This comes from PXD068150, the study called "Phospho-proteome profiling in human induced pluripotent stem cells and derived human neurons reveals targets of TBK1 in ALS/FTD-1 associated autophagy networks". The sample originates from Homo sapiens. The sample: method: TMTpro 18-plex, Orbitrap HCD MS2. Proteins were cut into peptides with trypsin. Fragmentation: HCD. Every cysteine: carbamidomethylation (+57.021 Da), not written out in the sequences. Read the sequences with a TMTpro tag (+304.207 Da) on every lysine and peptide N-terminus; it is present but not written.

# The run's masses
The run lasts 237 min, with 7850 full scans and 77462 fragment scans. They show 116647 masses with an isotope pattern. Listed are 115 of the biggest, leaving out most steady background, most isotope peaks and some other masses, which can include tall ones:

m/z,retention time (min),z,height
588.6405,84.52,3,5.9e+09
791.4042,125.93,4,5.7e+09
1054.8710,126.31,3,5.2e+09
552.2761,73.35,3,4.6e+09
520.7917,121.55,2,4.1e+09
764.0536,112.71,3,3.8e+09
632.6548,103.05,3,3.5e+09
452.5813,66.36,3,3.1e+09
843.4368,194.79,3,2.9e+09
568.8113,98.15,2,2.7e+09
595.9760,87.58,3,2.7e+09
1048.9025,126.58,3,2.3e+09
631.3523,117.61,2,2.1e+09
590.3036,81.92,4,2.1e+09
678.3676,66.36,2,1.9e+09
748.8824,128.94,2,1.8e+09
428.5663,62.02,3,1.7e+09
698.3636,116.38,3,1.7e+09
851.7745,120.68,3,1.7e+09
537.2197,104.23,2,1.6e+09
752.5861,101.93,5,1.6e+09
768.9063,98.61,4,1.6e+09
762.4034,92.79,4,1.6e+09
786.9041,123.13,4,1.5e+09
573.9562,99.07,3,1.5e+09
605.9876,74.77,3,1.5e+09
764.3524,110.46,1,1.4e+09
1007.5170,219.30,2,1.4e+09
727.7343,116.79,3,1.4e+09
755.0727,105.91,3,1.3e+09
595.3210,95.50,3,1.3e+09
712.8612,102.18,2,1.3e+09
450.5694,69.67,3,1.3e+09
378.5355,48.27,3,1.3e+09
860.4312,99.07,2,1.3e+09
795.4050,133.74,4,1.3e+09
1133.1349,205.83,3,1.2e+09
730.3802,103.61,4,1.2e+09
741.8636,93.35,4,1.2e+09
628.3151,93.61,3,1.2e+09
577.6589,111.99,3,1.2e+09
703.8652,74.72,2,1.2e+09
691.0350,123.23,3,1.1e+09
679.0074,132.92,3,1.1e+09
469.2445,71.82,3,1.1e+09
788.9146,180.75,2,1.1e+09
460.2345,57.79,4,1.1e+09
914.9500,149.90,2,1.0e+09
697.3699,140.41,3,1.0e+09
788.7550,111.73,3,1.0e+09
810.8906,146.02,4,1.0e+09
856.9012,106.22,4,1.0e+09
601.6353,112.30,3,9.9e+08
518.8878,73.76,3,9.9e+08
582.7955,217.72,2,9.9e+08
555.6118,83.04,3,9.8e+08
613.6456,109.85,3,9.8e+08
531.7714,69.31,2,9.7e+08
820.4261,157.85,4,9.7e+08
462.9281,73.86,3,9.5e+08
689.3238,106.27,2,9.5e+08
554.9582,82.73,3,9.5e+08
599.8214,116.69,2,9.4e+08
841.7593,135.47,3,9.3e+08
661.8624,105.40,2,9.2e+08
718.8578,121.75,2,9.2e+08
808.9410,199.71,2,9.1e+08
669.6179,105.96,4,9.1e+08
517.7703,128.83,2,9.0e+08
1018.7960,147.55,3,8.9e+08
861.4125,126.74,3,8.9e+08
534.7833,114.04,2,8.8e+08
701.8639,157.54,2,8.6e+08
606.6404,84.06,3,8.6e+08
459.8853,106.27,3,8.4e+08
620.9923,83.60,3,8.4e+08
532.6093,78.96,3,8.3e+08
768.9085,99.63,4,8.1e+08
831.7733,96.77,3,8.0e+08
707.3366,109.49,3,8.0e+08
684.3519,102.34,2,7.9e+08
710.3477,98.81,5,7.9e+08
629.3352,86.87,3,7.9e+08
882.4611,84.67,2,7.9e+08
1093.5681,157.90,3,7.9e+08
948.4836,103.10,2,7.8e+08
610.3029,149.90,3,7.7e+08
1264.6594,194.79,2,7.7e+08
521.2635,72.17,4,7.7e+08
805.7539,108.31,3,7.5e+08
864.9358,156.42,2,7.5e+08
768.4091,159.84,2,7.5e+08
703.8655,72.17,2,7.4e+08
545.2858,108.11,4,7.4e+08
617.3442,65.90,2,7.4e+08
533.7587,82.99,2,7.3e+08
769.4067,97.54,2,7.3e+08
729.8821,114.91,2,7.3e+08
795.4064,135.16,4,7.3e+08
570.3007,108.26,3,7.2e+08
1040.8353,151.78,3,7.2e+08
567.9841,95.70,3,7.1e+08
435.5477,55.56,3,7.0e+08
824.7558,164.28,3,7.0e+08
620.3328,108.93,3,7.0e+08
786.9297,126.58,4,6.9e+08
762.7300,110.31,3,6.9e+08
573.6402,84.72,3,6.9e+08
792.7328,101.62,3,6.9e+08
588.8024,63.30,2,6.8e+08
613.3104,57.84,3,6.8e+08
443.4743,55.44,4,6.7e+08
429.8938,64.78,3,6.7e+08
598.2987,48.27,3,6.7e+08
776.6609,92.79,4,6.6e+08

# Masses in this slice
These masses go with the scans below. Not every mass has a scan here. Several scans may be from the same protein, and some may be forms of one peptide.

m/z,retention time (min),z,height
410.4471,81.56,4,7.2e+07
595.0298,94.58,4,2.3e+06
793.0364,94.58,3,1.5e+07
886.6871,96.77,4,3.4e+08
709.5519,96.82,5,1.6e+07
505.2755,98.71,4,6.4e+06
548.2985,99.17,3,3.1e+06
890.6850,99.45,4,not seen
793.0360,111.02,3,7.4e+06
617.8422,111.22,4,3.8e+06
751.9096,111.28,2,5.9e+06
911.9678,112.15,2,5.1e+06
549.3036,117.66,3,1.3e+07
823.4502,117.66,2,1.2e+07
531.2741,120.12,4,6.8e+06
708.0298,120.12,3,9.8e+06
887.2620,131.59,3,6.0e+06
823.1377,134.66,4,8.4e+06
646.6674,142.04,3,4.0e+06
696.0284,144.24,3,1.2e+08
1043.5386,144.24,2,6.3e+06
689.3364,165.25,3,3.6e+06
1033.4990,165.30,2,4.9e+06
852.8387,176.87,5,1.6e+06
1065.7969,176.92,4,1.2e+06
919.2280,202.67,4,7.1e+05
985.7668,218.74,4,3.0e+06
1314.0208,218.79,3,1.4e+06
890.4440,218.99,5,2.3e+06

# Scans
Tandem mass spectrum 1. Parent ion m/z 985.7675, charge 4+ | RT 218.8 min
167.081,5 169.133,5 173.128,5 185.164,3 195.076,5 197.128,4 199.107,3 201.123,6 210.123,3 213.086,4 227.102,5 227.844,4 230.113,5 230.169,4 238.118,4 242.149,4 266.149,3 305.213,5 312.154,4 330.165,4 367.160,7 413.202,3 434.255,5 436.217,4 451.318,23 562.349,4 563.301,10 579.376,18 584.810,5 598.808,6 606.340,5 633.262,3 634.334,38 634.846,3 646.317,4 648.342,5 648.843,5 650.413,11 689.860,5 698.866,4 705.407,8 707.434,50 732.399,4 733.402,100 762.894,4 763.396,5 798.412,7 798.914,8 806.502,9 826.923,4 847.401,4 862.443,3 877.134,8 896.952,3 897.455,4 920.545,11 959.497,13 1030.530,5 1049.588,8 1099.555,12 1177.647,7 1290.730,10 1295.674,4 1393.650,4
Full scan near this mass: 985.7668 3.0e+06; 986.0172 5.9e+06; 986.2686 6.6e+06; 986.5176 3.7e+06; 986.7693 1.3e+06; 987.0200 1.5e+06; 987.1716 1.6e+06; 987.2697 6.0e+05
Fragment assignments: 733.402 [b4], 707.434 [y4], 634.334 [b3], 451.318 [y1], 579.376 [y2], 959.497 [b6], 1099.555 [b8-98], 920.545 [y6], 650.413 [y3], 563.301 [b2], 1290.730 [y9], 806.502 [y5], 705.407 [a4], 1049.588 [y7], 1177.647 [y8], 201.123 [internal VT], 230.113 [internal TQ], 434.255 [b1], 1030.530 [b7], 169.133 [internal VP-28], 173.128 [internal VT-28], 305.213 [whole tag], 227.102 [internal PE], 606.340 [a3], 197.128 [internal VP], 312.154 [internal TVE-18], 330.165 [internal TVE], 1295.674 [b10-98], 1393.650 [b10], 562.349 [y2-17], 242.149 [internal IQ], 199.107 [internal PE-28]
Assignment: EEAVPEAS[+79.9663]PVTQAGASVITVETVIQENVGAQK
Conf.: 99%
From: Band 4.1-like protein 2 (EPB41L2, O43491)

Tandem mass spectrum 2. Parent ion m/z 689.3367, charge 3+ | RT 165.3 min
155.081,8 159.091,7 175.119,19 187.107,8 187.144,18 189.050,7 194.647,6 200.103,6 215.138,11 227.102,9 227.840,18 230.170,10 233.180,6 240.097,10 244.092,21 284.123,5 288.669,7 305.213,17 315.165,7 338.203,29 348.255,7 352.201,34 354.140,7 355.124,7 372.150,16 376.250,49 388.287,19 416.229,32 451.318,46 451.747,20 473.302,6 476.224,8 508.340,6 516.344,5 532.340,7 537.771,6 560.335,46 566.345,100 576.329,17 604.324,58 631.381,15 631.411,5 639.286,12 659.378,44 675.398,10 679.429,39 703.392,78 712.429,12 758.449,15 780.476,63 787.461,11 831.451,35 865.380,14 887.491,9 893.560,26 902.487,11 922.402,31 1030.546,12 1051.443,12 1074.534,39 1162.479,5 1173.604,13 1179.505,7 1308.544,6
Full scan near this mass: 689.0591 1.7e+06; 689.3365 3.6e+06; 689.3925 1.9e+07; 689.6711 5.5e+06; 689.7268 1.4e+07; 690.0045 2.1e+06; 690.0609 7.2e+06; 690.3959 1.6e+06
Fragment assignments: 376.250 [b1], 659.378 [b3], 922.402 [y7], 175.119 [y1], 305.213 [whole tag], 758.449 [b4], 631.381 [a3], 865.380 [y6], 639.286 [y4], 1051.443 [y8], 887.491 [b5], 476.224 [y3], 348.255 [a1], 159.091 [Imm-W], 1179.505 [y9], 473.302 [b2], 1308.544 [y10], 1162.479 [y9-17], 284.123 [internal EGP]
Assignment: APWVEQEGPEYWDR
Conf.: 99%
From: HLA class I histocompatibility antigen, C alpha chain (HLA-C, P10321)

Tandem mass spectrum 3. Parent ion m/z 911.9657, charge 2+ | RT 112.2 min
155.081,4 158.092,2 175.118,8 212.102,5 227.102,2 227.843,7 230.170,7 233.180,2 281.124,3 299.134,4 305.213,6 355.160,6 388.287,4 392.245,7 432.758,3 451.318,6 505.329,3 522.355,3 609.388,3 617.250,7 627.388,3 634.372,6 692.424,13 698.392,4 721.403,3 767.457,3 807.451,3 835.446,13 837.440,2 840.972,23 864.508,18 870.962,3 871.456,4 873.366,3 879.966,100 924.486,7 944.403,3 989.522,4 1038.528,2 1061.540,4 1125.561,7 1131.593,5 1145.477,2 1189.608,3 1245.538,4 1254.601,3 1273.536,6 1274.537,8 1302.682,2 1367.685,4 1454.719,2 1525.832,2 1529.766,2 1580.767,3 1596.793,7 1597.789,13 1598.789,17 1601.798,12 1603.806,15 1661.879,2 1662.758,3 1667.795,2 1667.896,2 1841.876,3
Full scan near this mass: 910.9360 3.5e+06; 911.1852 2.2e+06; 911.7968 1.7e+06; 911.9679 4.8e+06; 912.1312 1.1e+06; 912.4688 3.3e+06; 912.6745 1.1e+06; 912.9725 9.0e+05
Fragment assignments: 879.966 [p-64(2+)], 835.446 [b5], 175.118 [y1], 924.486 [y8-64], 392.245 [b1], 1125.561 [y10-64], 305.213 [whole tag], 634.372 [b3], 698.392 [y6-64], 1367.685 [y12-64], 1061.540 [b7], 1254.601 [y11-64], 721.403 [b4], 505.329 [b2], 1189.608 [b8], 807.451 [a5], 1302.682 [b9], 1038.528 [y9-64], 158.092 [y1-17]
Assignment: SLESNPEQLQAM[+15.9949]R
Conf.: 90%
From: Helicase MOV-10 (MOV10, Q9HCE1)

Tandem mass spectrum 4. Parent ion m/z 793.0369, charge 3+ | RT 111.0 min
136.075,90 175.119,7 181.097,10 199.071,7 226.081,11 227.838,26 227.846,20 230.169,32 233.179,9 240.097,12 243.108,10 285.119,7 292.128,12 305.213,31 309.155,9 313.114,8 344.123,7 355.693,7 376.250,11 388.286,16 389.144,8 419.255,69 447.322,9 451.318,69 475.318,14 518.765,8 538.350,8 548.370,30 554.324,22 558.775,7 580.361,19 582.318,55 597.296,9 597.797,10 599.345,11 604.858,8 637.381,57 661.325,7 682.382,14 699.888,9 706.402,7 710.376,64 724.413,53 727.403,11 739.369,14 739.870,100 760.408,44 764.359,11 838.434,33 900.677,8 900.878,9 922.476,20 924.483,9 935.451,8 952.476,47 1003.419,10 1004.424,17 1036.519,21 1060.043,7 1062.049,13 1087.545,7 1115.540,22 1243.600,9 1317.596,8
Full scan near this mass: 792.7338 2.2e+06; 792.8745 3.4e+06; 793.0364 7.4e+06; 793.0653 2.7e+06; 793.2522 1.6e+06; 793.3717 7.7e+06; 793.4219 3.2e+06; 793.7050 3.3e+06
Fragment assignments: 136.075 [Imm-Y], 451.318 [y1], 419.255 [b1], 710.376 [b3], 637.381 [y3], 582.318 [b2], 724.413 [y4], 952.476 [b5], 838.434 [b4], 305.213 [whole tag], 1115.540 [b6], 554.324 [a2], 1036.519 [y7-98], 922.476 [y6-98], 580.361 [y2], 682.382 [a3], 292.128 [internal YQ], 1003.419 [y6-17], 243.108 [internal QN], 1243.600 [b7], 924.483 [a5], 935.451 [b5-17], 518.765 [y7-98(2+)], 706.402 [y4-18], 1087.545 [a6]
Assignment: NYQQNYQNS[+79.9663]ESGEK
Conf.: 95%
From: Y-box-binding protein 1 (YBX1, P67809)

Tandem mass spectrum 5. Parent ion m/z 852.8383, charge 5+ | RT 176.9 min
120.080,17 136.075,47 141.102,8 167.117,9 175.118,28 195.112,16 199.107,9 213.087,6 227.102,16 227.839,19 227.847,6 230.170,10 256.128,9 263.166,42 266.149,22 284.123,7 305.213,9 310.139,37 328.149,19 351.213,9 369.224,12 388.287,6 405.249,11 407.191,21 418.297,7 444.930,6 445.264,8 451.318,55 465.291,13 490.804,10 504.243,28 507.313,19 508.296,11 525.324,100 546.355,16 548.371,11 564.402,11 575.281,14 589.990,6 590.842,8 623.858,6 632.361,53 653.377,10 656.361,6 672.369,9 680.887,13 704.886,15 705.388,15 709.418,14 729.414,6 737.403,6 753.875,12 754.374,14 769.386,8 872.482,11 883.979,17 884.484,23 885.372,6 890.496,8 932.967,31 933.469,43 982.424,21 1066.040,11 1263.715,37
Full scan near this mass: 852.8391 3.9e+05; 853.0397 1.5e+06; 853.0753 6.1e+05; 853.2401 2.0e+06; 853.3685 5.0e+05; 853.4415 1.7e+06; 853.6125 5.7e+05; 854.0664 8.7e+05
Fragment assignments: 525.324 [y4], 632.361 [b6-98(2+)], 933.469 [b11(2+) isotope], 263.166 [y4(2+)], 310.139 [internal PPD], 1263.715 [b6-98], 932.967 [b11(2+)], 504.243 [internal PPPPD], 175.118 [y1], 884.484 [b11-98(2+) isotope], 266.149 [internal PPA], 407.191 [internal PPPD], 507.313 [y4-18], 328.149 [internal PET], 883.979 [b11-98(2+)], 705.388 [y13-98(2+) isotope], 704.886 [y13-98(2+)], 754.374 [y13(2+) isotope], 575.281 [internal PPDPPA], 680.887 [b7-98(2+)], 753.875 [y13(2+)], 405.249 [internal PPPL], 1066.040 [y19(2+)], 508.296 [y4-17], 490.804 [b3(2+)], 305.213 [whole tag], 351.213 [internal PPR], 590.842 [b5(2+)], 729.414 [b8-98(2+)], 656.361 [y12-98(2+)], 737.403 [y6]
Assignment: KQDAET[+79.9663]PPPPDPPAPETLLAPPPLPS[+79.9663]TPDPPRR
Conf.: 50%
Also possible: KQDAET[+79.9663]PPPPDPPAPETLLAPPPLPST[+79.9663]PDPPRR, probability 40%
From: Proline and serine-rich protein 2 (PROSER2, Q86WR7)

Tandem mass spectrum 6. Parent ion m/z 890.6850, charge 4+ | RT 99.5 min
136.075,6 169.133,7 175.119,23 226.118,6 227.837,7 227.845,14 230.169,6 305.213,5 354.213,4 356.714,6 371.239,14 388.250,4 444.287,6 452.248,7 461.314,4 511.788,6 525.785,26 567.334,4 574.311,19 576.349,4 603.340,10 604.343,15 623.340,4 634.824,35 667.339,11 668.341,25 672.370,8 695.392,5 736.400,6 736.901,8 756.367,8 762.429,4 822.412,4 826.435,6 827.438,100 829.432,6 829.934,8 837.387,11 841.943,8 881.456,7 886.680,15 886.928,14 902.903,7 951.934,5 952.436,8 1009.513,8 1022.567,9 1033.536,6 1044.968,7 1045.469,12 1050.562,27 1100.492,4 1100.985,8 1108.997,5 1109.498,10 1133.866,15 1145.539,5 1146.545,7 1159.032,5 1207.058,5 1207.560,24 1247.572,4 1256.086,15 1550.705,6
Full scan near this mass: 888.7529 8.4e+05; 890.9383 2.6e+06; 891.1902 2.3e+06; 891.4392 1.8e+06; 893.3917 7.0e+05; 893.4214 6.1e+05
Fragment assignments: 634.824 [y12(2+)], 1050.562 [b6], 525.785 [b6(2+)], 175.119 [y1], 574.311 [b7(2+)], 371.239 [y3], 1045.469 [y20(2+) isotope], 837.387 [y24(3+)], 1109.498 [y21(2+) isotope], 1022.567 [a6], 952.436 [y18(2+) isotope], 672.370 [b9(2+)], 1009.513 [y10-17], 736.901 [b10(2+) isotope], 1100.985 [y21-17(2+) isotope], 829.934 [b12(2+) isotope], 756.367 [y15(2+)], 1146.545 [b18(2+)], 881.456 [y8-17], 1044.968 [y20(2+)], 1033.536 [b6-17], 829.432 [b12(2+)], 356.714 [y6(2+)], 136.075 [Imm-Y], 736.400 [b10(2+)], 305.213 [whole tag], 1207.058 [y23(2+)], 951.934 [y18(2+)], 1108.997 [y21(2+)], 695.392 [y6-17], 1100.492 [y21-17(2+)], 461.314 [b1], 567.334 [y5-17], 354.213 [y3-17]
Assignment: RPQYSNPPVQGEVM[+31.9898]EGADNQGAGEQGRPVR
Conf.: 35%
From: Y-box-binding protein 1 (YBX1, P67809), if the peptide is right

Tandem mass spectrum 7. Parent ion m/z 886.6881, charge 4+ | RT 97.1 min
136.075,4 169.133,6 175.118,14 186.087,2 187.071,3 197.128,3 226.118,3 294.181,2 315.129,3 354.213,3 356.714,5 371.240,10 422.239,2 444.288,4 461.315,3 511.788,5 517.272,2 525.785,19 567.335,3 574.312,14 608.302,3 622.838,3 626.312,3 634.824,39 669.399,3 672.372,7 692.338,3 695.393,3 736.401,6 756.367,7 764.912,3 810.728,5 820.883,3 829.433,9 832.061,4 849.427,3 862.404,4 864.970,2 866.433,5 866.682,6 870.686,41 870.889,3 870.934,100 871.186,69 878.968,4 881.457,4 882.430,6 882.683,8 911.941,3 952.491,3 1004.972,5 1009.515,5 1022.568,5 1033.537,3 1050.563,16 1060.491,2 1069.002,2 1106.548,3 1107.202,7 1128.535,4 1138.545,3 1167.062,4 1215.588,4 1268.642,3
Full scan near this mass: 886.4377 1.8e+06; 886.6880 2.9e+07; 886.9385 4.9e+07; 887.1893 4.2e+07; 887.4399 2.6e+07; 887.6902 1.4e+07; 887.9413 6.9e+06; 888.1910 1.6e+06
Fragment assignments: 870.934 [p-64(4+) isotope], 871.186 [p-64(4+) 2nd isotope], 870.686 [p-64(4+)], 634.824 [y12(2+)], 525.785 [b6(2+)], 1050.563 [b6], 574.312 [b7(2+)], 175.118 [y1], 371.240 [y3], 829.433 [b12(2+)], 882.683 [p-17(4+) isotope], 672.372 [b9(2+)], 756.367 [y15(2+)], 882.430 [p-17(4+)], 736.401 [b10(2+)], 1022.568 [a6], 1009.515 [y10-17], 356.714 [y6(2+)], 832.061 [y24(3+)], 878.968 [b13(2+)], 136.075 [Imm-Y], 881.457 [y8-17], 1033.537 [b6-17], 461.315 [b1], 692.338 [y13(2+)], 622.838 [b8(2+)], 764.912 [b11(2+)], 315.129 [internal QGE], 1138.545 [b18(2+)], 567.335 [y5-17], 354.213 [y3-17], 669.399 [b3-17], 626.312 [y12-17(2+)], 608.302 [internal PPVQGE], 695.393 [y6-17], 1268.642 [y12], 952.491 [b14(2+)], 820.883 [y16(2+)], 294.181 [internal PPV], 422.239 [internal PPVQ], 517.272 [b6-17(2+)], 186.087 [internal GAG]
Assignment: RPQYSNPPVQGEVM[+15.9949]EGADNQGAGEQGRPVR
Conf.: 99%
From: Y-box-binding protein 1 (YBX1, P67809)

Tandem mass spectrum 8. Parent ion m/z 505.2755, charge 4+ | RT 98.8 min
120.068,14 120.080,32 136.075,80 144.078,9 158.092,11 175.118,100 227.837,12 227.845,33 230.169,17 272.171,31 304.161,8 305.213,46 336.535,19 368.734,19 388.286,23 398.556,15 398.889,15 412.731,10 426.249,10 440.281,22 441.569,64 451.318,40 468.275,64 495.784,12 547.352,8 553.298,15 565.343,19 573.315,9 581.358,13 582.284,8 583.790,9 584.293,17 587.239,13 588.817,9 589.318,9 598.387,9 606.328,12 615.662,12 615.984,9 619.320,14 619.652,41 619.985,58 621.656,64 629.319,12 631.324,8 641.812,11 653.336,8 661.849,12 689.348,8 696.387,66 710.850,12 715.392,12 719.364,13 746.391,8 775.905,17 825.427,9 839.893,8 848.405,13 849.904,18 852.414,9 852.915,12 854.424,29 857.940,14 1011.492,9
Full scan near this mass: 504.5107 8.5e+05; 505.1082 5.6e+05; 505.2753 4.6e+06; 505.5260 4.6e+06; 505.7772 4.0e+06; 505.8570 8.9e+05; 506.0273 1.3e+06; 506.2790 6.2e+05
Fragment assignments: 175.118 [y1], 136.075 [Imm-Y], 696.387 [b3], 441.569 [y8(3+)], 468.275 [b1], 305.213 [whole tag], 440.281 [a1], 336.535 [y5(3+)], 368.734 [y3(2+)], 775.905 [y10(2+)], 398.889 [y7(3+) isotope], 398.556 [y7(3+)], 553.298 [y6-17(2+)], 581.358 [b2], 719.364 [y9(2+)], 710.850 [y9-17(2+)], 661.849 [y8(2+)], 495.784 [y5-17(2+)], 641.812 [b8(2+)], 158.092 [y1-17], 426.249 [y4(2+)], 1011.492 [b6], 589.318 [y7-17(2+) isotope], 825.427 [b4], 588.817 [y7-17(2+)], 304.161 [y2], 653.336 [y8-17(2+)]
Assignment: YLDEADRDKER
Conf.: 99%
From: High mobility group protein 20A (HMG20A, Q9NP66)

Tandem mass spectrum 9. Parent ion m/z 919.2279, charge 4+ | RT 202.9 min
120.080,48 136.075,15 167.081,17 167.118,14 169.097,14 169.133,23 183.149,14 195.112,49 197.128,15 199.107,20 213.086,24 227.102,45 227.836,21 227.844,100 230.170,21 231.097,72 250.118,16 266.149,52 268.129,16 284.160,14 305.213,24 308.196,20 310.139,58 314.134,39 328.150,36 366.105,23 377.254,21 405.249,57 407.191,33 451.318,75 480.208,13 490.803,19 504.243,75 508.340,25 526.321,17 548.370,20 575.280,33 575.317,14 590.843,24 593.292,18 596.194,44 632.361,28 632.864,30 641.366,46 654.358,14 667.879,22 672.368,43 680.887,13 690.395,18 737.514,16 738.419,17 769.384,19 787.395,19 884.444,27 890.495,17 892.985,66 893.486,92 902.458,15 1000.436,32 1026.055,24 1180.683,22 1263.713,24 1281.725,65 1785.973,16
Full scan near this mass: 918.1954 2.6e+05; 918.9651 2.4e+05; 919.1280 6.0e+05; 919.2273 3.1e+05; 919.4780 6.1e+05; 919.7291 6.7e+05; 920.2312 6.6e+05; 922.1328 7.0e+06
Fragment assignments: 893.486 [b11(2+) isotope], 504.243 [internal PPPPD], 231.097 [y2], 892.985 [b11(2+)], 1281.725 [b6], 310.139 [internal PPD], 405.249 [internal PPPL], 266.149 [internal PPA], 641.366 [b6(2+)], 596.194 [y5], 314.134 [y3-98], 328.150 [internal ETP], 407.191 [internal PPPD], 575.280 [internal PPDPPA], 1000.436 [y9], 632.864 [b6-18(2+) isotope], 632.361 [b6-18(2+)], 590.843 [b5(2+)], 305.213 [whole tag], 213.086 [y2-18], 1263.713 [b6-18], 366.105 [internal PST[+79.9663]], 1180.683 [b5], 308.196 [internal PPL], 490.803 [b3(2+)], 593.292 [internal PPAPET], 738.419 [b8(2+)], 526.321 [b4(2+)], 737.514 [b1], 902.458 [y9-98], 680.887 [b7-18(2+)]
Assignment: KQDAETPPPPDPPAPETLLAPPPLPST[+79.9663]PD
Conf.: 85%
From: Proline and serine-rich protein 2 (PROSER2, Q86WR7)

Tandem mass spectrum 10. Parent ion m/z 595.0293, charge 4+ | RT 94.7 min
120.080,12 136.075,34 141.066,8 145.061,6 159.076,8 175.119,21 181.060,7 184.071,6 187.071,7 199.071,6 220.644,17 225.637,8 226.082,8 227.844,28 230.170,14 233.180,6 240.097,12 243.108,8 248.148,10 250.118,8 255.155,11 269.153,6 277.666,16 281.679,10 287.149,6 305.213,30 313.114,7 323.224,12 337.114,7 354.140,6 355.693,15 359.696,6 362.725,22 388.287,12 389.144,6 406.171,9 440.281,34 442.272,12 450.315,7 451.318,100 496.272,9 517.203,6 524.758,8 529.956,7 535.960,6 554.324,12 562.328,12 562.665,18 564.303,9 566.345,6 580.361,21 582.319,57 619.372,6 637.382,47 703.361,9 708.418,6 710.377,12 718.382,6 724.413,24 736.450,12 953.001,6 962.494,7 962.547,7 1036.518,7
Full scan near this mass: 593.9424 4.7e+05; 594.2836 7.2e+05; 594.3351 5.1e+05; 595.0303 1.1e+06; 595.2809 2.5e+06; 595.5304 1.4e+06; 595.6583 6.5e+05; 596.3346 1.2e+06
The same neutral mass as scan 4, at another charge, but 16 min earlier. The peaks in common include scan 4's b2, b3, y1, y2, y3 and y4.
Fragment assignments: 451.318 [y1], 582.319 [b2], 637.382 [y3], 136.075 [Imm-Y], 305.213 [whole tag], 724.413 [y4], 580.361 [y2], 710.377 [b3], 554.324 [a2], 281.679 [y2-18(2+)], 564.303 [b2-18], 406.171 [internal QNY], 1036.518 [y7-98], 619.372 [y3-18]
Assignment: NYQQNYQNS[+79.9663]ESGEK
Conf.: 85%
Also possible: NYQQNY[+79.9663]QNSESGEK, probability 10%
From: Y-box-binding protein 1 (YBX1, P67809)

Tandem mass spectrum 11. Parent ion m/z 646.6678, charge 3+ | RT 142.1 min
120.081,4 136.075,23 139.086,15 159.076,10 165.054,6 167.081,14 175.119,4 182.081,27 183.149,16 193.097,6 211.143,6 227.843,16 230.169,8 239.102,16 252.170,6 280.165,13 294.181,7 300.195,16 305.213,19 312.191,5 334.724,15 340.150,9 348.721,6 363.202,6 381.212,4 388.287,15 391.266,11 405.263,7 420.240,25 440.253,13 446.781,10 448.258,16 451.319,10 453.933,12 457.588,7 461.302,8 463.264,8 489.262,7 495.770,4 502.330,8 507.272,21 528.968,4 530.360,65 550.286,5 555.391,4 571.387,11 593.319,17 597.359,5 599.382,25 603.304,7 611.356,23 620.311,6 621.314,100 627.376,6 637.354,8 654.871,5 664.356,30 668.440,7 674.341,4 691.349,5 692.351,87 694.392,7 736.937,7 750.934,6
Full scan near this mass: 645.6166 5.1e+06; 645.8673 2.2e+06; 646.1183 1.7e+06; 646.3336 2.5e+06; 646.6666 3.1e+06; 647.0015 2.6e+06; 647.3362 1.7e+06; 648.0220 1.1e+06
Fragment assignments: 621.314 [b3], 692.351 [b4], 530.360 [internal PK], 664.356 [a4], 182.081 [y1], 420.240 [b1], 611.356 [b6(2+)], 136.075 [Imm-Y], 507.272 [b2], 305.213 [whole tag], 593.319 [a3], 239.102 [y2], 183.149 [internal PL-28], 159.076 [internal TG], 340.150 [y3], 694.392 [b8-98(2+)], 489.262 [b2-18], 603.304 [b3-18], 294.181 [internal PLT-18], 211.143 [internal PL], 750.934 [b9-98(2+)], 550.286 [y5], 312.191 [internal PLT], 674.341 [b4-18]
Assignment: DSNAPKS[+79.9663]PLTGY
Conf.: 99%
From: High mobility group protein 20A (HMG20A, Q9NP66)

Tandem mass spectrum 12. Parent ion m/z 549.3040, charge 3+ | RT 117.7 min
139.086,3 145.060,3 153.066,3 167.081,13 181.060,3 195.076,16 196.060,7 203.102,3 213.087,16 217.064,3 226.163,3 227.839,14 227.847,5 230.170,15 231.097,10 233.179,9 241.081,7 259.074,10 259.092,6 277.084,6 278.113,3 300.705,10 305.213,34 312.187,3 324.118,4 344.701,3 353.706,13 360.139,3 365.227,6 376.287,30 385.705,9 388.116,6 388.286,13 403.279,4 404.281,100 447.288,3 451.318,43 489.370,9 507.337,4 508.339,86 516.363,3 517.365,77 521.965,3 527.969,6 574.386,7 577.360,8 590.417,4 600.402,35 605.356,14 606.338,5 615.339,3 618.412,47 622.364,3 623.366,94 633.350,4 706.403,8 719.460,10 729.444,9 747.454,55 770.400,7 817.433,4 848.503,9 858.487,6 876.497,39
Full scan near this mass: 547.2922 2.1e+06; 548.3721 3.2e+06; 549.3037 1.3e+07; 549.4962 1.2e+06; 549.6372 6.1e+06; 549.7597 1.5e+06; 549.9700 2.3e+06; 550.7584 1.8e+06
Fragment assignments: 404.281 [b1], 623.366 [y3], 508.339 [y2], 517.365 [b2], 747.454 [b4], 618.412 [b3], 451.318 [y1], 876.497 [b5], 600.402 [b3-18], 305.213 [whole tag], 376.287 [a1], 213.087 [internal TE-18], 605.356 [y3-18], 353.706 [y4-64(2+)], 719.460 [a4], 231.097 [internal TE], 259.074 [internal EM[+15.9949]-18], 489.370 [a2], 385.705 [y4(2+)], 848.503 [a5], 729.444 [b4-18], 706.403 [y4-64], 770.400 [y4], 241.081 [internal EE-18], 858.487 [b5-18], 527.969 [p-64(3+)], 259.092 [internal EE], 277.084 [internal EM[+15.9949]], 606.338 [y3-17], 590.417 [a3], 203.102 [internal TE-28], 226.163 [y1(2+)], 312.187 [y3(2+)], 360.139 [internal TEE]
Assignment: VITEEM[+15.9949]N[+0.9840]GK
Conf.: 90%
From: Band 4.1-like protein 2 (EPB41L2, O43491)

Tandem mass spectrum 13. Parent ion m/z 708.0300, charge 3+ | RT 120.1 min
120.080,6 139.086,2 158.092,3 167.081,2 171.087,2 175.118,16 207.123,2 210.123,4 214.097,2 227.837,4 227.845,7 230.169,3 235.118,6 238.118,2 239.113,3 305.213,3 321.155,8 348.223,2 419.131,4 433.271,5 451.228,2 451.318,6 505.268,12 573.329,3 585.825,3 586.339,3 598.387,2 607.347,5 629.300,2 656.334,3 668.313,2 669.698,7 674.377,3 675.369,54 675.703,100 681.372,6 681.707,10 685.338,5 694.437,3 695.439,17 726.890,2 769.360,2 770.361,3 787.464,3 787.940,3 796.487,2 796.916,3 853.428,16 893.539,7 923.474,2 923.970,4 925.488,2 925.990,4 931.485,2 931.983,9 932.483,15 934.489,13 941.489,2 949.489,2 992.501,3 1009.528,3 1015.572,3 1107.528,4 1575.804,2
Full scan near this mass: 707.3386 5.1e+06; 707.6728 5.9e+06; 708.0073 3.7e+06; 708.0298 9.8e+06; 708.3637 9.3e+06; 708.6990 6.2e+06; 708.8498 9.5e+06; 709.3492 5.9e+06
Fragment assignments: 675.703 [p-98(3+) isotope], 675.369 [p-98(3+)], 175.118 [y1], 853.428 [y7], 505.268 [y8(2+)], 120.080 [Imm-F], 685.338 [y5], 433.271 [b1], 925.990 [b14-98(2+) isotope], 1107.528 [y9-17], 674.377 [b4-98], 787.464 [b5-98], 586.339 [b8-98(2+)], 1015.572 [b7-98], 158.092 [y1-17], 305.213 [whole tag], 1009.528 [y8], 573.329 [b3-98], 992.501 [y8-17], 925.488 [b14-98(2+)], 668.313 [y5-17], 451.228 [y3]
Assignment: QAS[+79.9663]TLIDRPAPHFER
Conf.: 80%
Also possible: QAST[+79.9663]LIDRPAPHFER, probability 20%
From: Band 4.1-like protein 2 (EPB41L2, O43491)

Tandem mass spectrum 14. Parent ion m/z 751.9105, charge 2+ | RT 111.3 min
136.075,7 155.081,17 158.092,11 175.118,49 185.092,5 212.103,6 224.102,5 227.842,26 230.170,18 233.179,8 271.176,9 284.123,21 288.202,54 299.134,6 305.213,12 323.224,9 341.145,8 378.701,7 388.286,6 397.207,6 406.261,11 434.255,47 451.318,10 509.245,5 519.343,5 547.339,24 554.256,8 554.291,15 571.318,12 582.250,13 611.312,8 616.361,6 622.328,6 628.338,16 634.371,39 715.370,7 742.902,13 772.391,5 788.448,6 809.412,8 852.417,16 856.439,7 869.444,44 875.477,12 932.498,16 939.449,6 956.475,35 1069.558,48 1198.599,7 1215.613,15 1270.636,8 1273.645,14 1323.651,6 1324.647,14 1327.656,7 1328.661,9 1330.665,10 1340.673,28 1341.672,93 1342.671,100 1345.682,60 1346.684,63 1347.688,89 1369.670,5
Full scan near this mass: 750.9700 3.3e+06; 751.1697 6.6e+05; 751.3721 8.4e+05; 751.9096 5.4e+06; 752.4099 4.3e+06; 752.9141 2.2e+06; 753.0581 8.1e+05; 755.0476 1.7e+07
Fragment assignments: 288.202 [y2], 175.118 [y1], 1069.558 [y11], 434.255 [b1], 869.444 [y9], 634.371 [b3], 956.475 [y10], 547.339 [b2], 284.123 [internal PGE], 155.081 [internal PG], 932.498 [b7], 852.417 [y9-17], 628.338 [y6], 554.291 [y5-17], 1215.613 [b10], 742.902 [p-18(2+)], 305.213 [whole tag], 571.318 [y5], 875.477 [b6], 158.092 [y1-17], 406.261 [a1], 271.176 [y2-17], 341.145 [internal GPGE], 611.312 [y6-17], 715.370 [y7], 616.361 [b3-18], 212.103 [internal GPG], 299.134 [internal PGSG], 397.207 [internal PGEI], 939.449 [y10-17], 788.448 [b5], 519.343 [a2], 772.391 [y8], 185.092 [internal SP]
Assignment: EISPGSGPGEIR
Conf.: 99%
From: Band 4.1-like protein 2 (EPB41L2, O43491)

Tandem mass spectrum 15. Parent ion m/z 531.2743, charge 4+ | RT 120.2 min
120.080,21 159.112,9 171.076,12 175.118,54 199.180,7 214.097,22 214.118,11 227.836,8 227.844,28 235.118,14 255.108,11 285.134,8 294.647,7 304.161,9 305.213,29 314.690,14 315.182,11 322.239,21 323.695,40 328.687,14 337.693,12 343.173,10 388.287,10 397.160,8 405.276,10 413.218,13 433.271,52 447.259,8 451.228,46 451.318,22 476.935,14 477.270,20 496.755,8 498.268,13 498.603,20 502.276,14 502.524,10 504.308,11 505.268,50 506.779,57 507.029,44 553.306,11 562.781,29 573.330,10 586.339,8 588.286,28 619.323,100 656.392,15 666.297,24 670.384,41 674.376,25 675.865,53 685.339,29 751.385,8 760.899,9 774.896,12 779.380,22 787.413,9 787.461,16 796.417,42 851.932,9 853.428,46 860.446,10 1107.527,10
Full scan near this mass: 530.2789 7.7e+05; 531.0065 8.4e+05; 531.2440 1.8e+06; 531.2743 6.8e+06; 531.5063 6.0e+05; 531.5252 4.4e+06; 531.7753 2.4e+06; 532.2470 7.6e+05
Fragment assignments: 619.323 [y10(2+)], 506.779 [p-98(4+)], 175.118 [y1], 675.865 [y11(2+)], 433.271 [b1], 505.268 [y8(2+)], 853.428 [y7], 451.228 [y3], 507.029 [p-98(4+) isotope], 796.417 [y14-98(2+)], 670.384 [b10-98(2+)], 562.781 [y9(2+)], 305.213 [whole tag], 685.339 [y5], 588.286 [y4], 674.376 [b4-98], 120.080 [Imm-F], 787.461 [b5-98], 235.118 [internal PH], 413.218 [y10(3+)], 504.308 [b2], 1107.527 [y9-17], 405.276 [a1], 573.330 [b3-98], 343.173 [y5(2+)], 304.161 [y2], 760.899 [y13-98(2+)], 285.134 [internal HF], 496.755 [y8-17(2+)], 586.339 [b8-98(2+)], 294.647 [y4(2+)]
Assignment: QAS[+79.9663]TLIDRPAPHFER
Conf.: 85%
Also possible: QAST[+79.9663]LIDRPAPHFER, probability 15%
From: Band 4.1-like protein 2 (EPB41L2, O43491)

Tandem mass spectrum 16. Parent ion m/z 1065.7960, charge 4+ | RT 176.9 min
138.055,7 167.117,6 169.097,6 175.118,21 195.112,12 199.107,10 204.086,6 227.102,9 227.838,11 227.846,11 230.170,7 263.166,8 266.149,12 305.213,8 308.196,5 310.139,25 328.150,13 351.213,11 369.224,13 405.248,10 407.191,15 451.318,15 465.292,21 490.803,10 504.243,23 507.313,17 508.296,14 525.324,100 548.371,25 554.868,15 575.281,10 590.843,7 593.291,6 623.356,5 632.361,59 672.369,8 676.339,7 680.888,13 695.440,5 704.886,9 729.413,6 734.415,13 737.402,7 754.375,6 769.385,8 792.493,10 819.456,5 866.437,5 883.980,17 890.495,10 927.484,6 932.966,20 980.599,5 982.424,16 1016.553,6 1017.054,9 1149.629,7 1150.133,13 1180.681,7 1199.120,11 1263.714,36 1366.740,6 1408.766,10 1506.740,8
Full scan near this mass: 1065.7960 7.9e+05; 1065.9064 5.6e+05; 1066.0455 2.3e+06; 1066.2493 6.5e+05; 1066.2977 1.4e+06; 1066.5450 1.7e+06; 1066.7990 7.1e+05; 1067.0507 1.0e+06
Against scan 9, this peptide measures about 586.27 Da heavier. Shared peaks include that scan's b3(2+), b5 and b5(2+).
Fragment assignments: 525.324 [y4], 632.361 [b6-98(2+)], 1263.714 [b6-98], 310.139 [internal PPD], 504.243 [internal PPPPD], 175.118 [y1], 932.966 [b11(2+)], 507.313 [y4-18], 883.980 [b11-98(2+)], 407.191 [internal PPPD], 508.296 [y4-17], 1150.133 [y22-98(2+) isotope], 680.888 [b7-98(2+)], 328.150 [internal PET], 266.149 [internal PPA], 195.112 [internal PP], 351.213 [internal PPR], 575.281 [internal PPDPPA], 490.803 [b3(2+)], 1408.766 [y13-98], 405.248 [internal PPPL], 199.107 [internal PE-28], 227.102 [internal PE], 704.886 [y13-98(2+)], 1017.054 [y19-98(2+)], 263.166 [y4(2+)], 305.213 [whole tag], 1506.740 [y13], 737.402 [y6], 1149.629 [y22-98(2+)], 1180.681 [b5], 590.843 [b5(2+)], 167.117 [internal PP-28], 729.413 [b8-98(2+)], 1016.553 [b14-98(2+)], 169.097 [internal PA], 593.291 [internal PPAPET], 308.196 [internal PPL], 980.599 [b3]
Assignment: KQDAET[+79.9663]PPPPDPPAPETLLAPPPLPST[+79.9663]PDPPRR
Conf.: 50%
Also possible: KQDAET[+79.9663]PPPPDPPAPETLLAPPPLPS[+79.9663]TPDPPRR, probability 40%
From: Proline and serine-rich protein 2 (PROSER2, Q86WR7)

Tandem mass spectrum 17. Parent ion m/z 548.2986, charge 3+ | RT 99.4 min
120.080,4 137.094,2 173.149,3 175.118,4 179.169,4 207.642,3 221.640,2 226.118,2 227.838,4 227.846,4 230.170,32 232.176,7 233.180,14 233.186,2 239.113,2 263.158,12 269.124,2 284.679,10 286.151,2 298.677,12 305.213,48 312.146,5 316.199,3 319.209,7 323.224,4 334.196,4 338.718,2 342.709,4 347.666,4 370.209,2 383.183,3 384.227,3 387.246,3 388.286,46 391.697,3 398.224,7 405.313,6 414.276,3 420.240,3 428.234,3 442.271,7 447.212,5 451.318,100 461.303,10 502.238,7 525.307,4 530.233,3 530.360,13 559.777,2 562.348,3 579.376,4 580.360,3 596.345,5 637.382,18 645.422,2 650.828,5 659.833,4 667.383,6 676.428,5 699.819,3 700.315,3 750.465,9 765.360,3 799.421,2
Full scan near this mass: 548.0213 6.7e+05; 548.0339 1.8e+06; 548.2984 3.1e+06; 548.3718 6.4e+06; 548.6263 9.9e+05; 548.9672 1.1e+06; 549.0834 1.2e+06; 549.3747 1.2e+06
Fragment assignments: 451.318 [y1], 305.213 [whole tag], 637.382 [y3], 263.158 [b2-98(2+)], 298.677 [b3-98(2+)], 750.465 [y4], 398.224 [b5-98(2+)], 442.271 [b1], 667.383 [b4-98], 596.345 [b3-98], 312.146 [b2(2+)], 447.212 [b5(2+)], 347.666 [b3(2+)], 334.196 [b4-98(2+)], 525.307 [b2-98], 562.348 [y2-18], 383.183 [b4(2+)], 580.360 [y2], 765.360 [b4], 414.276 [a1], 221.640 [b1(2+)], 370.209 [internal AQLG]
Assignment: HT[+79.9663]AAQLGEK
Conf.: 99%
From: Solute carrier family 12 member 2 (SLC12A2, P55011)

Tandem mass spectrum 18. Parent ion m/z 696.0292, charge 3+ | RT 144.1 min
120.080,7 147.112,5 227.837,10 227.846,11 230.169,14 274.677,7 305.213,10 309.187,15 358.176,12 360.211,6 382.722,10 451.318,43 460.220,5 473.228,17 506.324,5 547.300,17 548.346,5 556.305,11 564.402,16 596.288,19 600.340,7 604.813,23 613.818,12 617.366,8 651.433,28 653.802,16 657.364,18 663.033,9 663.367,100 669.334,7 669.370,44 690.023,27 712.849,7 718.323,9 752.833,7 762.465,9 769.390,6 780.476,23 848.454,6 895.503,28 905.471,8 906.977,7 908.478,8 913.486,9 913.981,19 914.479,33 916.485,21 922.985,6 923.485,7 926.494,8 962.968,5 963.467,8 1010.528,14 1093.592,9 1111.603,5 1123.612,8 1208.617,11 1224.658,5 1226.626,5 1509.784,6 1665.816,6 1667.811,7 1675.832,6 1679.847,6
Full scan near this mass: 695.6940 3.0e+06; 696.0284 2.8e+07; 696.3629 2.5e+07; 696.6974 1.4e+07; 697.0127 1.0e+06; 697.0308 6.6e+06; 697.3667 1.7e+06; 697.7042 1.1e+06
Fragment assignments: 663.367 [p-98(3+)], 451.318 [y1], 651.433 [y3], 895.503 [y5], 690.023 [p-18(3+)], 604.813 [b8-98(2+)], 780.476 [y4], 596.288 [b7(2+)], 547.300 [b7-98(2+)], 473.228 [b5-18(2+)], 564.402 [y2], 653.802 [b8(2+)], 309.187 [b3-98(2+)], 1010.528 [y6], 358.176 [b3(2+)], 1208.617 [b8-98], 305.213 [whole tag], 382.722 [b4-98(2+)], 762.465 [y4-18], 718.323 [b9(2+)], 1093.592 [b7-98], 1123.612 [y7], 963.467 [b5], 617.366 [b3-98], 120.080 [Imm-F], 669.334 [b9-98(2+)], 274.677 [b2(2+)], 752.833 [b10-18(2+)], 712.849 [b10-98(2+)], 769.390 [b11-98(2+)], 548.346 [b2], 1224.658 [y8]
Assignment: SRS[+79.9663]FTLDDESLK
Conf.: 98%
From: Proline and serine-rich protein 2 (PROSER2, Q86WR7)

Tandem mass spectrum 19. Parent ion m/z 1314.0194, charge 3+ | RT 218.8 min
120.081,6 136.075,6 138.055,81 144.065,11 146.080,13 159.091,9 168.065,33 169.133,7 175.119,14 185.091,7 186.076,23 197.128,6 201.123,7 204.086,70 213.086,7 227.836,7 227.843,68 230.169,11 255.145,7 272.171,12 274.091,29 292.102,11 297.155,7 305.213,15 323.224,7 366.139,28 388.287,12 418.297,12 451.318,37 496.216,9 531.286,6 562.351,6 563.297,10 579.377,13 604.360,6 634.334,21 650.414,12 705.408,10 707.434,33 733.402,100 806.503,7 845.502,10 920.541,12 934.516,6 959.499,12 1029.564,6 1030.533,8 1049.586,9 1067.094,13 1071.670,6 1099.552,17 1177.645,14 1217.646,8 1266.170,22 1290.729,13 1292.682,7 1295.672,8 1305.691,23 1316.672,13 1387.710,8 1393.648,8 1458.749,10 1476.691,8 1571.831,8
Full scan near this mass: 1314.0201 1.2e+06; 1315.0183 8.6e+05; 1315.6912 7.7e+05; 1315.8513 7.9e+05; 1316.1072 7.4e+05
Same neutral mass as scan 1, at another charge and at about the same time. Shared peaks include scan 1's y2, y3, y4, y5, y6, y7, y8 and y9.
Fragment assignments: 733.402 [b4], 451.318 [y1], 707.434 [y4], 634.334 [b3], 1099.552 [b8-98], 305.213 [whole tag], 1177.645 [y8], 579.377 [y2], 1290.729 [y9], 650.414 [y3], 959.499 [b6], 920.541 [y6], 563.297 [b2], 705.408 [a4], 1049.586 [y7], 1476.691 [b11-18], 1295.672 [b10-98], 1030.533 [b7], 1393.648 [b10], 806.503 [y5], 562.351 [y2-17]
Assignment: EEAVPEAS[+79.9663]PVTQAGASVITVETVIQENVGAQK
Conf.: 99%
From: Band 4.1-like protein 2 (EPB41L2, O43491)

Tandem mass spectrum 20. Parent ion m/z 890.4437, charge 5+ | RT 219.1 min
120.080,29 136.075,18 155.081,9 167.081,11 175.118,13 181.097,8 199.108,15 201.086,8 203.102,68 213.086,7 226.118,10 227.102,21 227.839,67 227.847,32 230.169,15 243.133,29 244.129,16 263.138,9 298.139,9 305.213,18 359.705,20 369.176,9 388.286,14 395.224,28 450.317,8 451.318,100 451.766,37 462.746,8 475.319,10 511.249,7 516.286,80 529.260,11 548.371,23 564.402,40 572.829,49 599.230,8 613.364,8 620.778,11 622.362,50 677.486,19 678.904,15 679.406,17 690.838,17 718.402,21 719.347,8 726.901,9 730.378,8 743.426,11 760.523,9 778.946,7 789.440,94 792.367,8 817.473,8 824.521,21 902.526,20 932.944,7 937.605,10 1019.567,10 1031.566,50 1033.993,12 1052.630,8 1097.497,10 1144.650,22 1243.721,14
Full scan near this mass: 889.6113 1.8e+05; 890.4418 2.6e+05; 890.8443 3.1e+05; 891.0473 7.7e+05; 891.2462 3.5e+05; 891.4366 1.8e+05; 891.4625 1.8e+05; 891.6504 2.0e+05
Fragment assignments: 789.440 [b6], 203.102 [y2], 1031.566 [b8], 1144.650 [b9], 718.402 [b5], 902.526 [b7], 305.213 [whole tag], 690.838 [y10(2+)], 244.129 [internal TAA], 1243.721 [b10], 1033.993 [y18-98(2+)], 529.260 [internal PTSTAA], 1019.567 [y7], 475.319 [b2], 226.118 [internal GAP], 298.139 [internal APE], 369.176 [internal AAPE], 719.347 [y11(2+)], 817.473 [internal PGKTE], 599.230 [internal PEAGED]
Assignment: VAGEGALELVLEAAGAPTSTAAPEAGEDEGPPS[+79.9663]PGKTEPS
Conf.: 85%
From: DNL-type zinc finger protein (DNLZ, Q5SXM8)

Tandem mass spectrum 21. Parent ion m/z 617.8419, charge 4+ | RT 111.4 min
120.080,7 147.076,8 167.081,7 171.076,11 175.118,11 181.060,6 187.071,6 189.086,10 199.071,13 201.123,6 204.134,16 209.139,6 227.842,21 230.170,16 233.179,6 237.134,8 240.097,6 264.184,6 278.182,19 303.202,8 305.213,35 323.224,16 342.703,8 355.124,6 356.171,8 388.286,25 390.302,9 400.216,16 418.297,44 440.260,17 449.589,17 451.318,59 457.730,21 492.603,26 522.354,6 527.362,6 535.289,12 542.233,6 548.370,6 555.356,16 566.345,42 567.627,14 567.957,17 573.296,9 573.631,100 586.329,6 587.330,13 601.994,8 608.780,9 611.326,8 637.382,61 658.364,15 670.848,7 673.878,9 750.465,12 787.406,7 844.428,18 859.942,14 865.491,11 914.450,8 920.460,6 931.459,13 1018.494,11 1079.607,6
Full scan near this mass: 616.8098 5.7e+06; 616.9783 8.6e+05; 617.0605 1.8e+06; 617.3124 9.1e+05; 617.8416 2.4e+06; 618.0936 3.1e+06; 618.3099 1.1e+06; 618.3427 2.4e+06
Fragment assignments: 573.631 [b9(3+)], 637.382 [y3], 451.318 [y1], 418.297 [b1], 566.345 [y2], 305.213 [whole tag], 492.603 [b7(3+)], 457.730 [b5(2+)], 278.182 [b2(2+)], 449.589 [b6(3+)], 555.356 [b2], 400.216 [b4(2+)], 859.942 [b9(2+)], 750.465 [y4], 535.289 [b8(3+)], 865.491 [y5], 390.302 [a1], 673.878 [b6(2+)], 342.703 [b3(2+)], 611.326 [b10(3+)], 914.450 [b5], 187.071 [internal AD], 527.362 [a2]
Assignment: LHEDDKEQDIADK
Conf.: 99%
From: Solute carrier family 12 member 2 (SLC12A2, P55011)

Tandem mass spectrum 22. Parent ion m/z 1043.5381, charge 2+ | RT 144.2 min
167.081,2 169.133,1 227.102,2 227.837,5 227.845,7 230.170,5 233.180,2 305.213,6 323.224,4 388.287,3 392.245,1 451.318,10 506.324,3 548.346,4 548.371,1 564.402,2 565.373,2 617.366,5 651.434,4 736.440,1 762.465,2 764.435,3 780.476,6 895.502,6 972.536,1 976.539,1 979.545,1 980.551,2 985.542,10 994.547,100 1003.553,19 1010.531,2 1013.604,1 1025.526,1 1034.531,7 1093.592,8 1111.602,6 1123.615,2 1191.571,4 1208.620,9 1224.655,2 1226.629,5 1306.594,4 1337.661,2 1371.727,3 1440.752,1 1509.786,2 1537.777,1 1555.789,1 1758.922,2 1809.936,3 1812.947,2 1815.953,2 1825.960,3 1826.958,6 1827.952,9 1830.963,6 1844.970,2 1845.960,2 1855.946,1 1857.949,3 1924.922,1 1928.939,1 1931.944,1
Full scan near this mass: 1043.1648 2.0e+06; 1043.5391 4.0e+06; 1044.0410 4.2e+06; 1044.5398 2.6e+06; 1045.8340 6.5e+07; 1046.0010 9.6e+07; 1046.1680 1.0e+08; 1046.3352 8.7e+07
The same neutral mass as scan 18, at another charge and at about the same time. The peaks in common include scan 18's y1, y2, y3, y4, y5, y6, y7 and y8.
Fragment assignments: 994.547 [p-98(2+)], 451.318 [y1], 1208.620 [b8-98], 1093.592 [b7-98], 1034.531 [p-18(2+)], 895.502 [y5], 780.476 [y4], 305.213 [whole tag], 617.366 [b3-98], 1191.571 [b7], 548.346 [b2], 1306.594 [b8], 651.434 [y3], 764.435 [b4-98], 1371.727 [y9], 1010.531 [y6], 1337.661 [b9-98], 564.402 [y2], 1123.615 [y7], 762.465 [y4-18], 1224.655 [y8], 392.245 [b1], 1537.777 [b11-98], 1440.752 [y10-98]
Assignment: SRS[+79.9663]FTLDDESLK
Conf.: 99%
From: Proline and serine-rich protein 2 (PROSER2, Q86WR7)

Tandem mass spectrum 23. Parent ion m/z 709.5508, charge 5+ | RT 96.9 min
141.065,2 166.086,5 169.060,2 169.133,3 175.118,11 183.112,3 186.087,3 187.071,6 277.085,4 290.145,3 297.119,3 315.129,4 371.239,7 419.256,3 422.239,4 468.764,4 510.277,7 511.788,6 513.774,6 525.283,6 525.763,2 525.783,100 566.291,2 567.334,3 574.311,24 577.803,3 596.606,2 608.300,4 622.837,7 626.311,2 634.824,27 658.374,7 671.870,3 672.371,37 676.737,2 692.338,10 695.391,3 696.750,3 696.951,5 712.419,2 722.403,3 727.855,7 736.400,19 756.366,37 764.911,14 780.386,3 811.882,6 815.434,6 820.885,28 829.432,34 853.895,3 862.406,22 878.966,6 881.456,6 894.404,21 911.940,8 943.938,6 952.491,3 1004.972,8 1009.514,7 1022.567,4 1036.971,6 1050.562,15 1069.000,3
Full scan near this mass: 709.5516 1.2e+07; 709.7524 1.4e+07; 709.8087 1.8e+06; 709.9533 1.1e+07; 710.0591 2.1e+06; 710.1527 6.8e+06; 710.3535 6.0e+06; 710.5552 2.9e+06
The same neutral mass as scan 7, in a different charge state and at about the same time. Shared peaks include that scan's b13(2+), b14(2+), y1, y3, y12(2+), y13(2+), y15(2+) and y16(2+).
Fragment assignments: 525.783 [b6(2+)], 672.371 [b9(2+)], 756.366 [y15(2+)], 829.432 [b12(2+)], 820.885 [y16(2+)], 634.824 [y12(2+)], 574.311 [b7(2+)], 862.406 [y17-64(2+)], 894.404 [y17(2+)], 736.400 [b10(2+)], 1050.562 [b6], 764.911 [b11(2+)], 175.118 [y1], 692.338 [y13(2+)], 911.940 [y18-64(2+)], 1004.972 [y20-64(2+)], 727.855 [y14(2+)], 371.239 [y3], 622.837 [b8(2+)], 1009.514 [y10-17], 811.882 [y16-18(2+)], 878.966 [b13(2+)], 1036.971 [y20(2+)], 513.774 [y10(2+)], 943.938 [y18(2+)], 187.071 [internal GE], 881.456 [y8-17], 696.951 [p-64(5+) isotope], 608.300 [internal PPVQGE], 315.129 [internal QGE], 1022.567 [a6], 422.239 [internal PPVQ], 468.764 [b5(2+)], 277.085 [internal M[+15.9949]E], 186.087 [internal QG], 696.750 [p-64(5+)], 577.803 [y11(2+)], 567.334 [y5-17], 952.491 [b14(2+)], 695.391 [y6-17], 297.119 [internal QGE-18], 712.419 [y6], 596.606 [y17(3+)], 169.060 [internal GE-18], 626.311 [y12-17(2+)]
Assignment: RPQYSNPPVQGEVM[+15.9949]EGADNQGAGEQGRPVR
Conf.: 99%
From: Y-box-binding protein 1 (YBX1, P67809)

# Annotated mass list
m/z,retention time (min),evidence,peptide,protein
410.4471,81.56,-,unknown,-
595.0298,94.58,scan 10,NYQQNYQNS[+79.9663]ESGEK (site uncertain),YBX1
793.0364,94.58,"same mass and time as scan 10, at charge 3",NYQQNYQNS[+79.9663]ESGEK (site uncertain),YBX1
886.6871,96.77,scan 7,RPQYSNPPVQGEVM[+15.9949]EGADNQGAGEQGRPVR,YBX1
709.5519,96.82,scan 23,RPQYSNPPVQGEVM[+15.9949]EGADNQGAGEQGRPVR,YBX1
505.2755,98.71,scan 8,YLDEADRDKER,HMG20A
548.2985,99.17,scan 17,HT[+79.9663]AAQLGEK,SLC12A2
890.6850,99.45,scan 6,RPQYSNPPVQGEVM[+31.9898]EGADNQGAGEQGRPVR (only a guess),"YBX1, if the peptide is right"
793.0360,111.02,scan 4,NYQQNYQNS[+79.9663]ESGEK,YBX1
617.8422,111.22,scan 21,LHEDDKEQDIADK,SLC12A2
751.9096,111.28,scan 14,EISPGSGPGEIR,EPB41L2
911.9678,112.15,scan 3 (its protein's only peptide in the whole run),SLESNPEQLQAM[+15.9949]R,MOV10 (rests on one peptide)
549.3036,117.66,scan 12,VITEEM[+15.9949]N[+0.9840]GK,EPB41L2
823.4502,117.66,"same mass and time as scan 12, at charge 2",VITEEM[+15.9949]N[+0.9840]GK,EPB41L2
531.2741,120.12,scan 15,QAS[+79.9663]TLIDRPAPHFER (site uncertain),EPB41L2
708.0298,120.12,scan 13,QAS[+79.9663]TLIDRPAPHFER (site uncertain),EPB41L2
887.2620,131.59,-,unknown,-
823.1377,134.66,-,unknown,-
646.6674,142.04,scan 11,DSNAPKS[+79.9663]PLTGY,HMG20A
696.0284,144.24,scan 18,SRS[+79.9663]FTLDDESLK,PROSER2
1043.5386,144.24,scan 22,SRS[+79.9663]FTLDDESLK,PROSER2
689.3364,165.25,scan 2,APWVEQEGPEYWDR,HLA-C
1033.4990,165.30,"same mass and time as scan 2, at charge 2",APWVEQEGPEYWDR,HLA-C
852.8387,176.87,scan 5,KQDAET[+79.9663]PPPPDPPAPETLLAPPPLPS[+79.9663]TPDPPRR (site uncertain),PROSER2
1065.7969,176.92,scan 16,KQDAET[+79.9663]PPPPDPPAPETLLAPPPLPST[+79.9663]PDPPRR (site uncertain),PROSER2
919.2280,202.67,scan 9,KQDAETPPPPDPPAPETLLAPPPLPST[+79.9663]PD,PROSER2
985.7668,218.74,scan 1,EEAVPEAS[+79.9663]PVTQAGASVITVETVIQENVGAQK,EPB41L2
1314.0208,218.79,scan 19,EEAVPEAS[+79.9663]PVTQAGASVITVETVIQENVGAQK,EPB41L2
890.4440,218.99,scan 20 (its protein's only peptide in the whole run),VAGEGALELVLEAAGAPTSTAAPEAGEDEGPPS[+79.9663]PGKTEPS,DNLZ (rests on one peptide)

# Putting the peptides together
- Scans 1, 12, 13, 14, 15 and 19: 4 peptides of Band 4.1-like protein 2 (EPB41L2, O43491). These scans cover residues 527-541, 704-724 and 791-822 of its 1005 residues.
- Scans 4, 7, 10 and 23: 2 peptides of Y-box-binding protein 1 (YBX1, P67809). These scans cover residues 157-170 and 205-234 of its 324 residues. Scan 6 may belong here too.
- Scans 5, 9, 16, 18 and 22: 3 peptides of Proline and serine-rich protein 2 (PROSER2, Q86WR7). These scans cover residues 41-52 and 141-173 of its 435 residues.
- Scans 8 and 11: 2 peptides of High mobility group protein 20A (HMG20A, Q9NP66). These scans cover residues 99-110 and 152-162 of its 347 residues.
- Scans 17 and 21: 2 peptides of Solute carrier family 12 member 2 (SLC12A2, P55011). These scans cover residues 229-237 and 1113-1125 of its 1212 residues.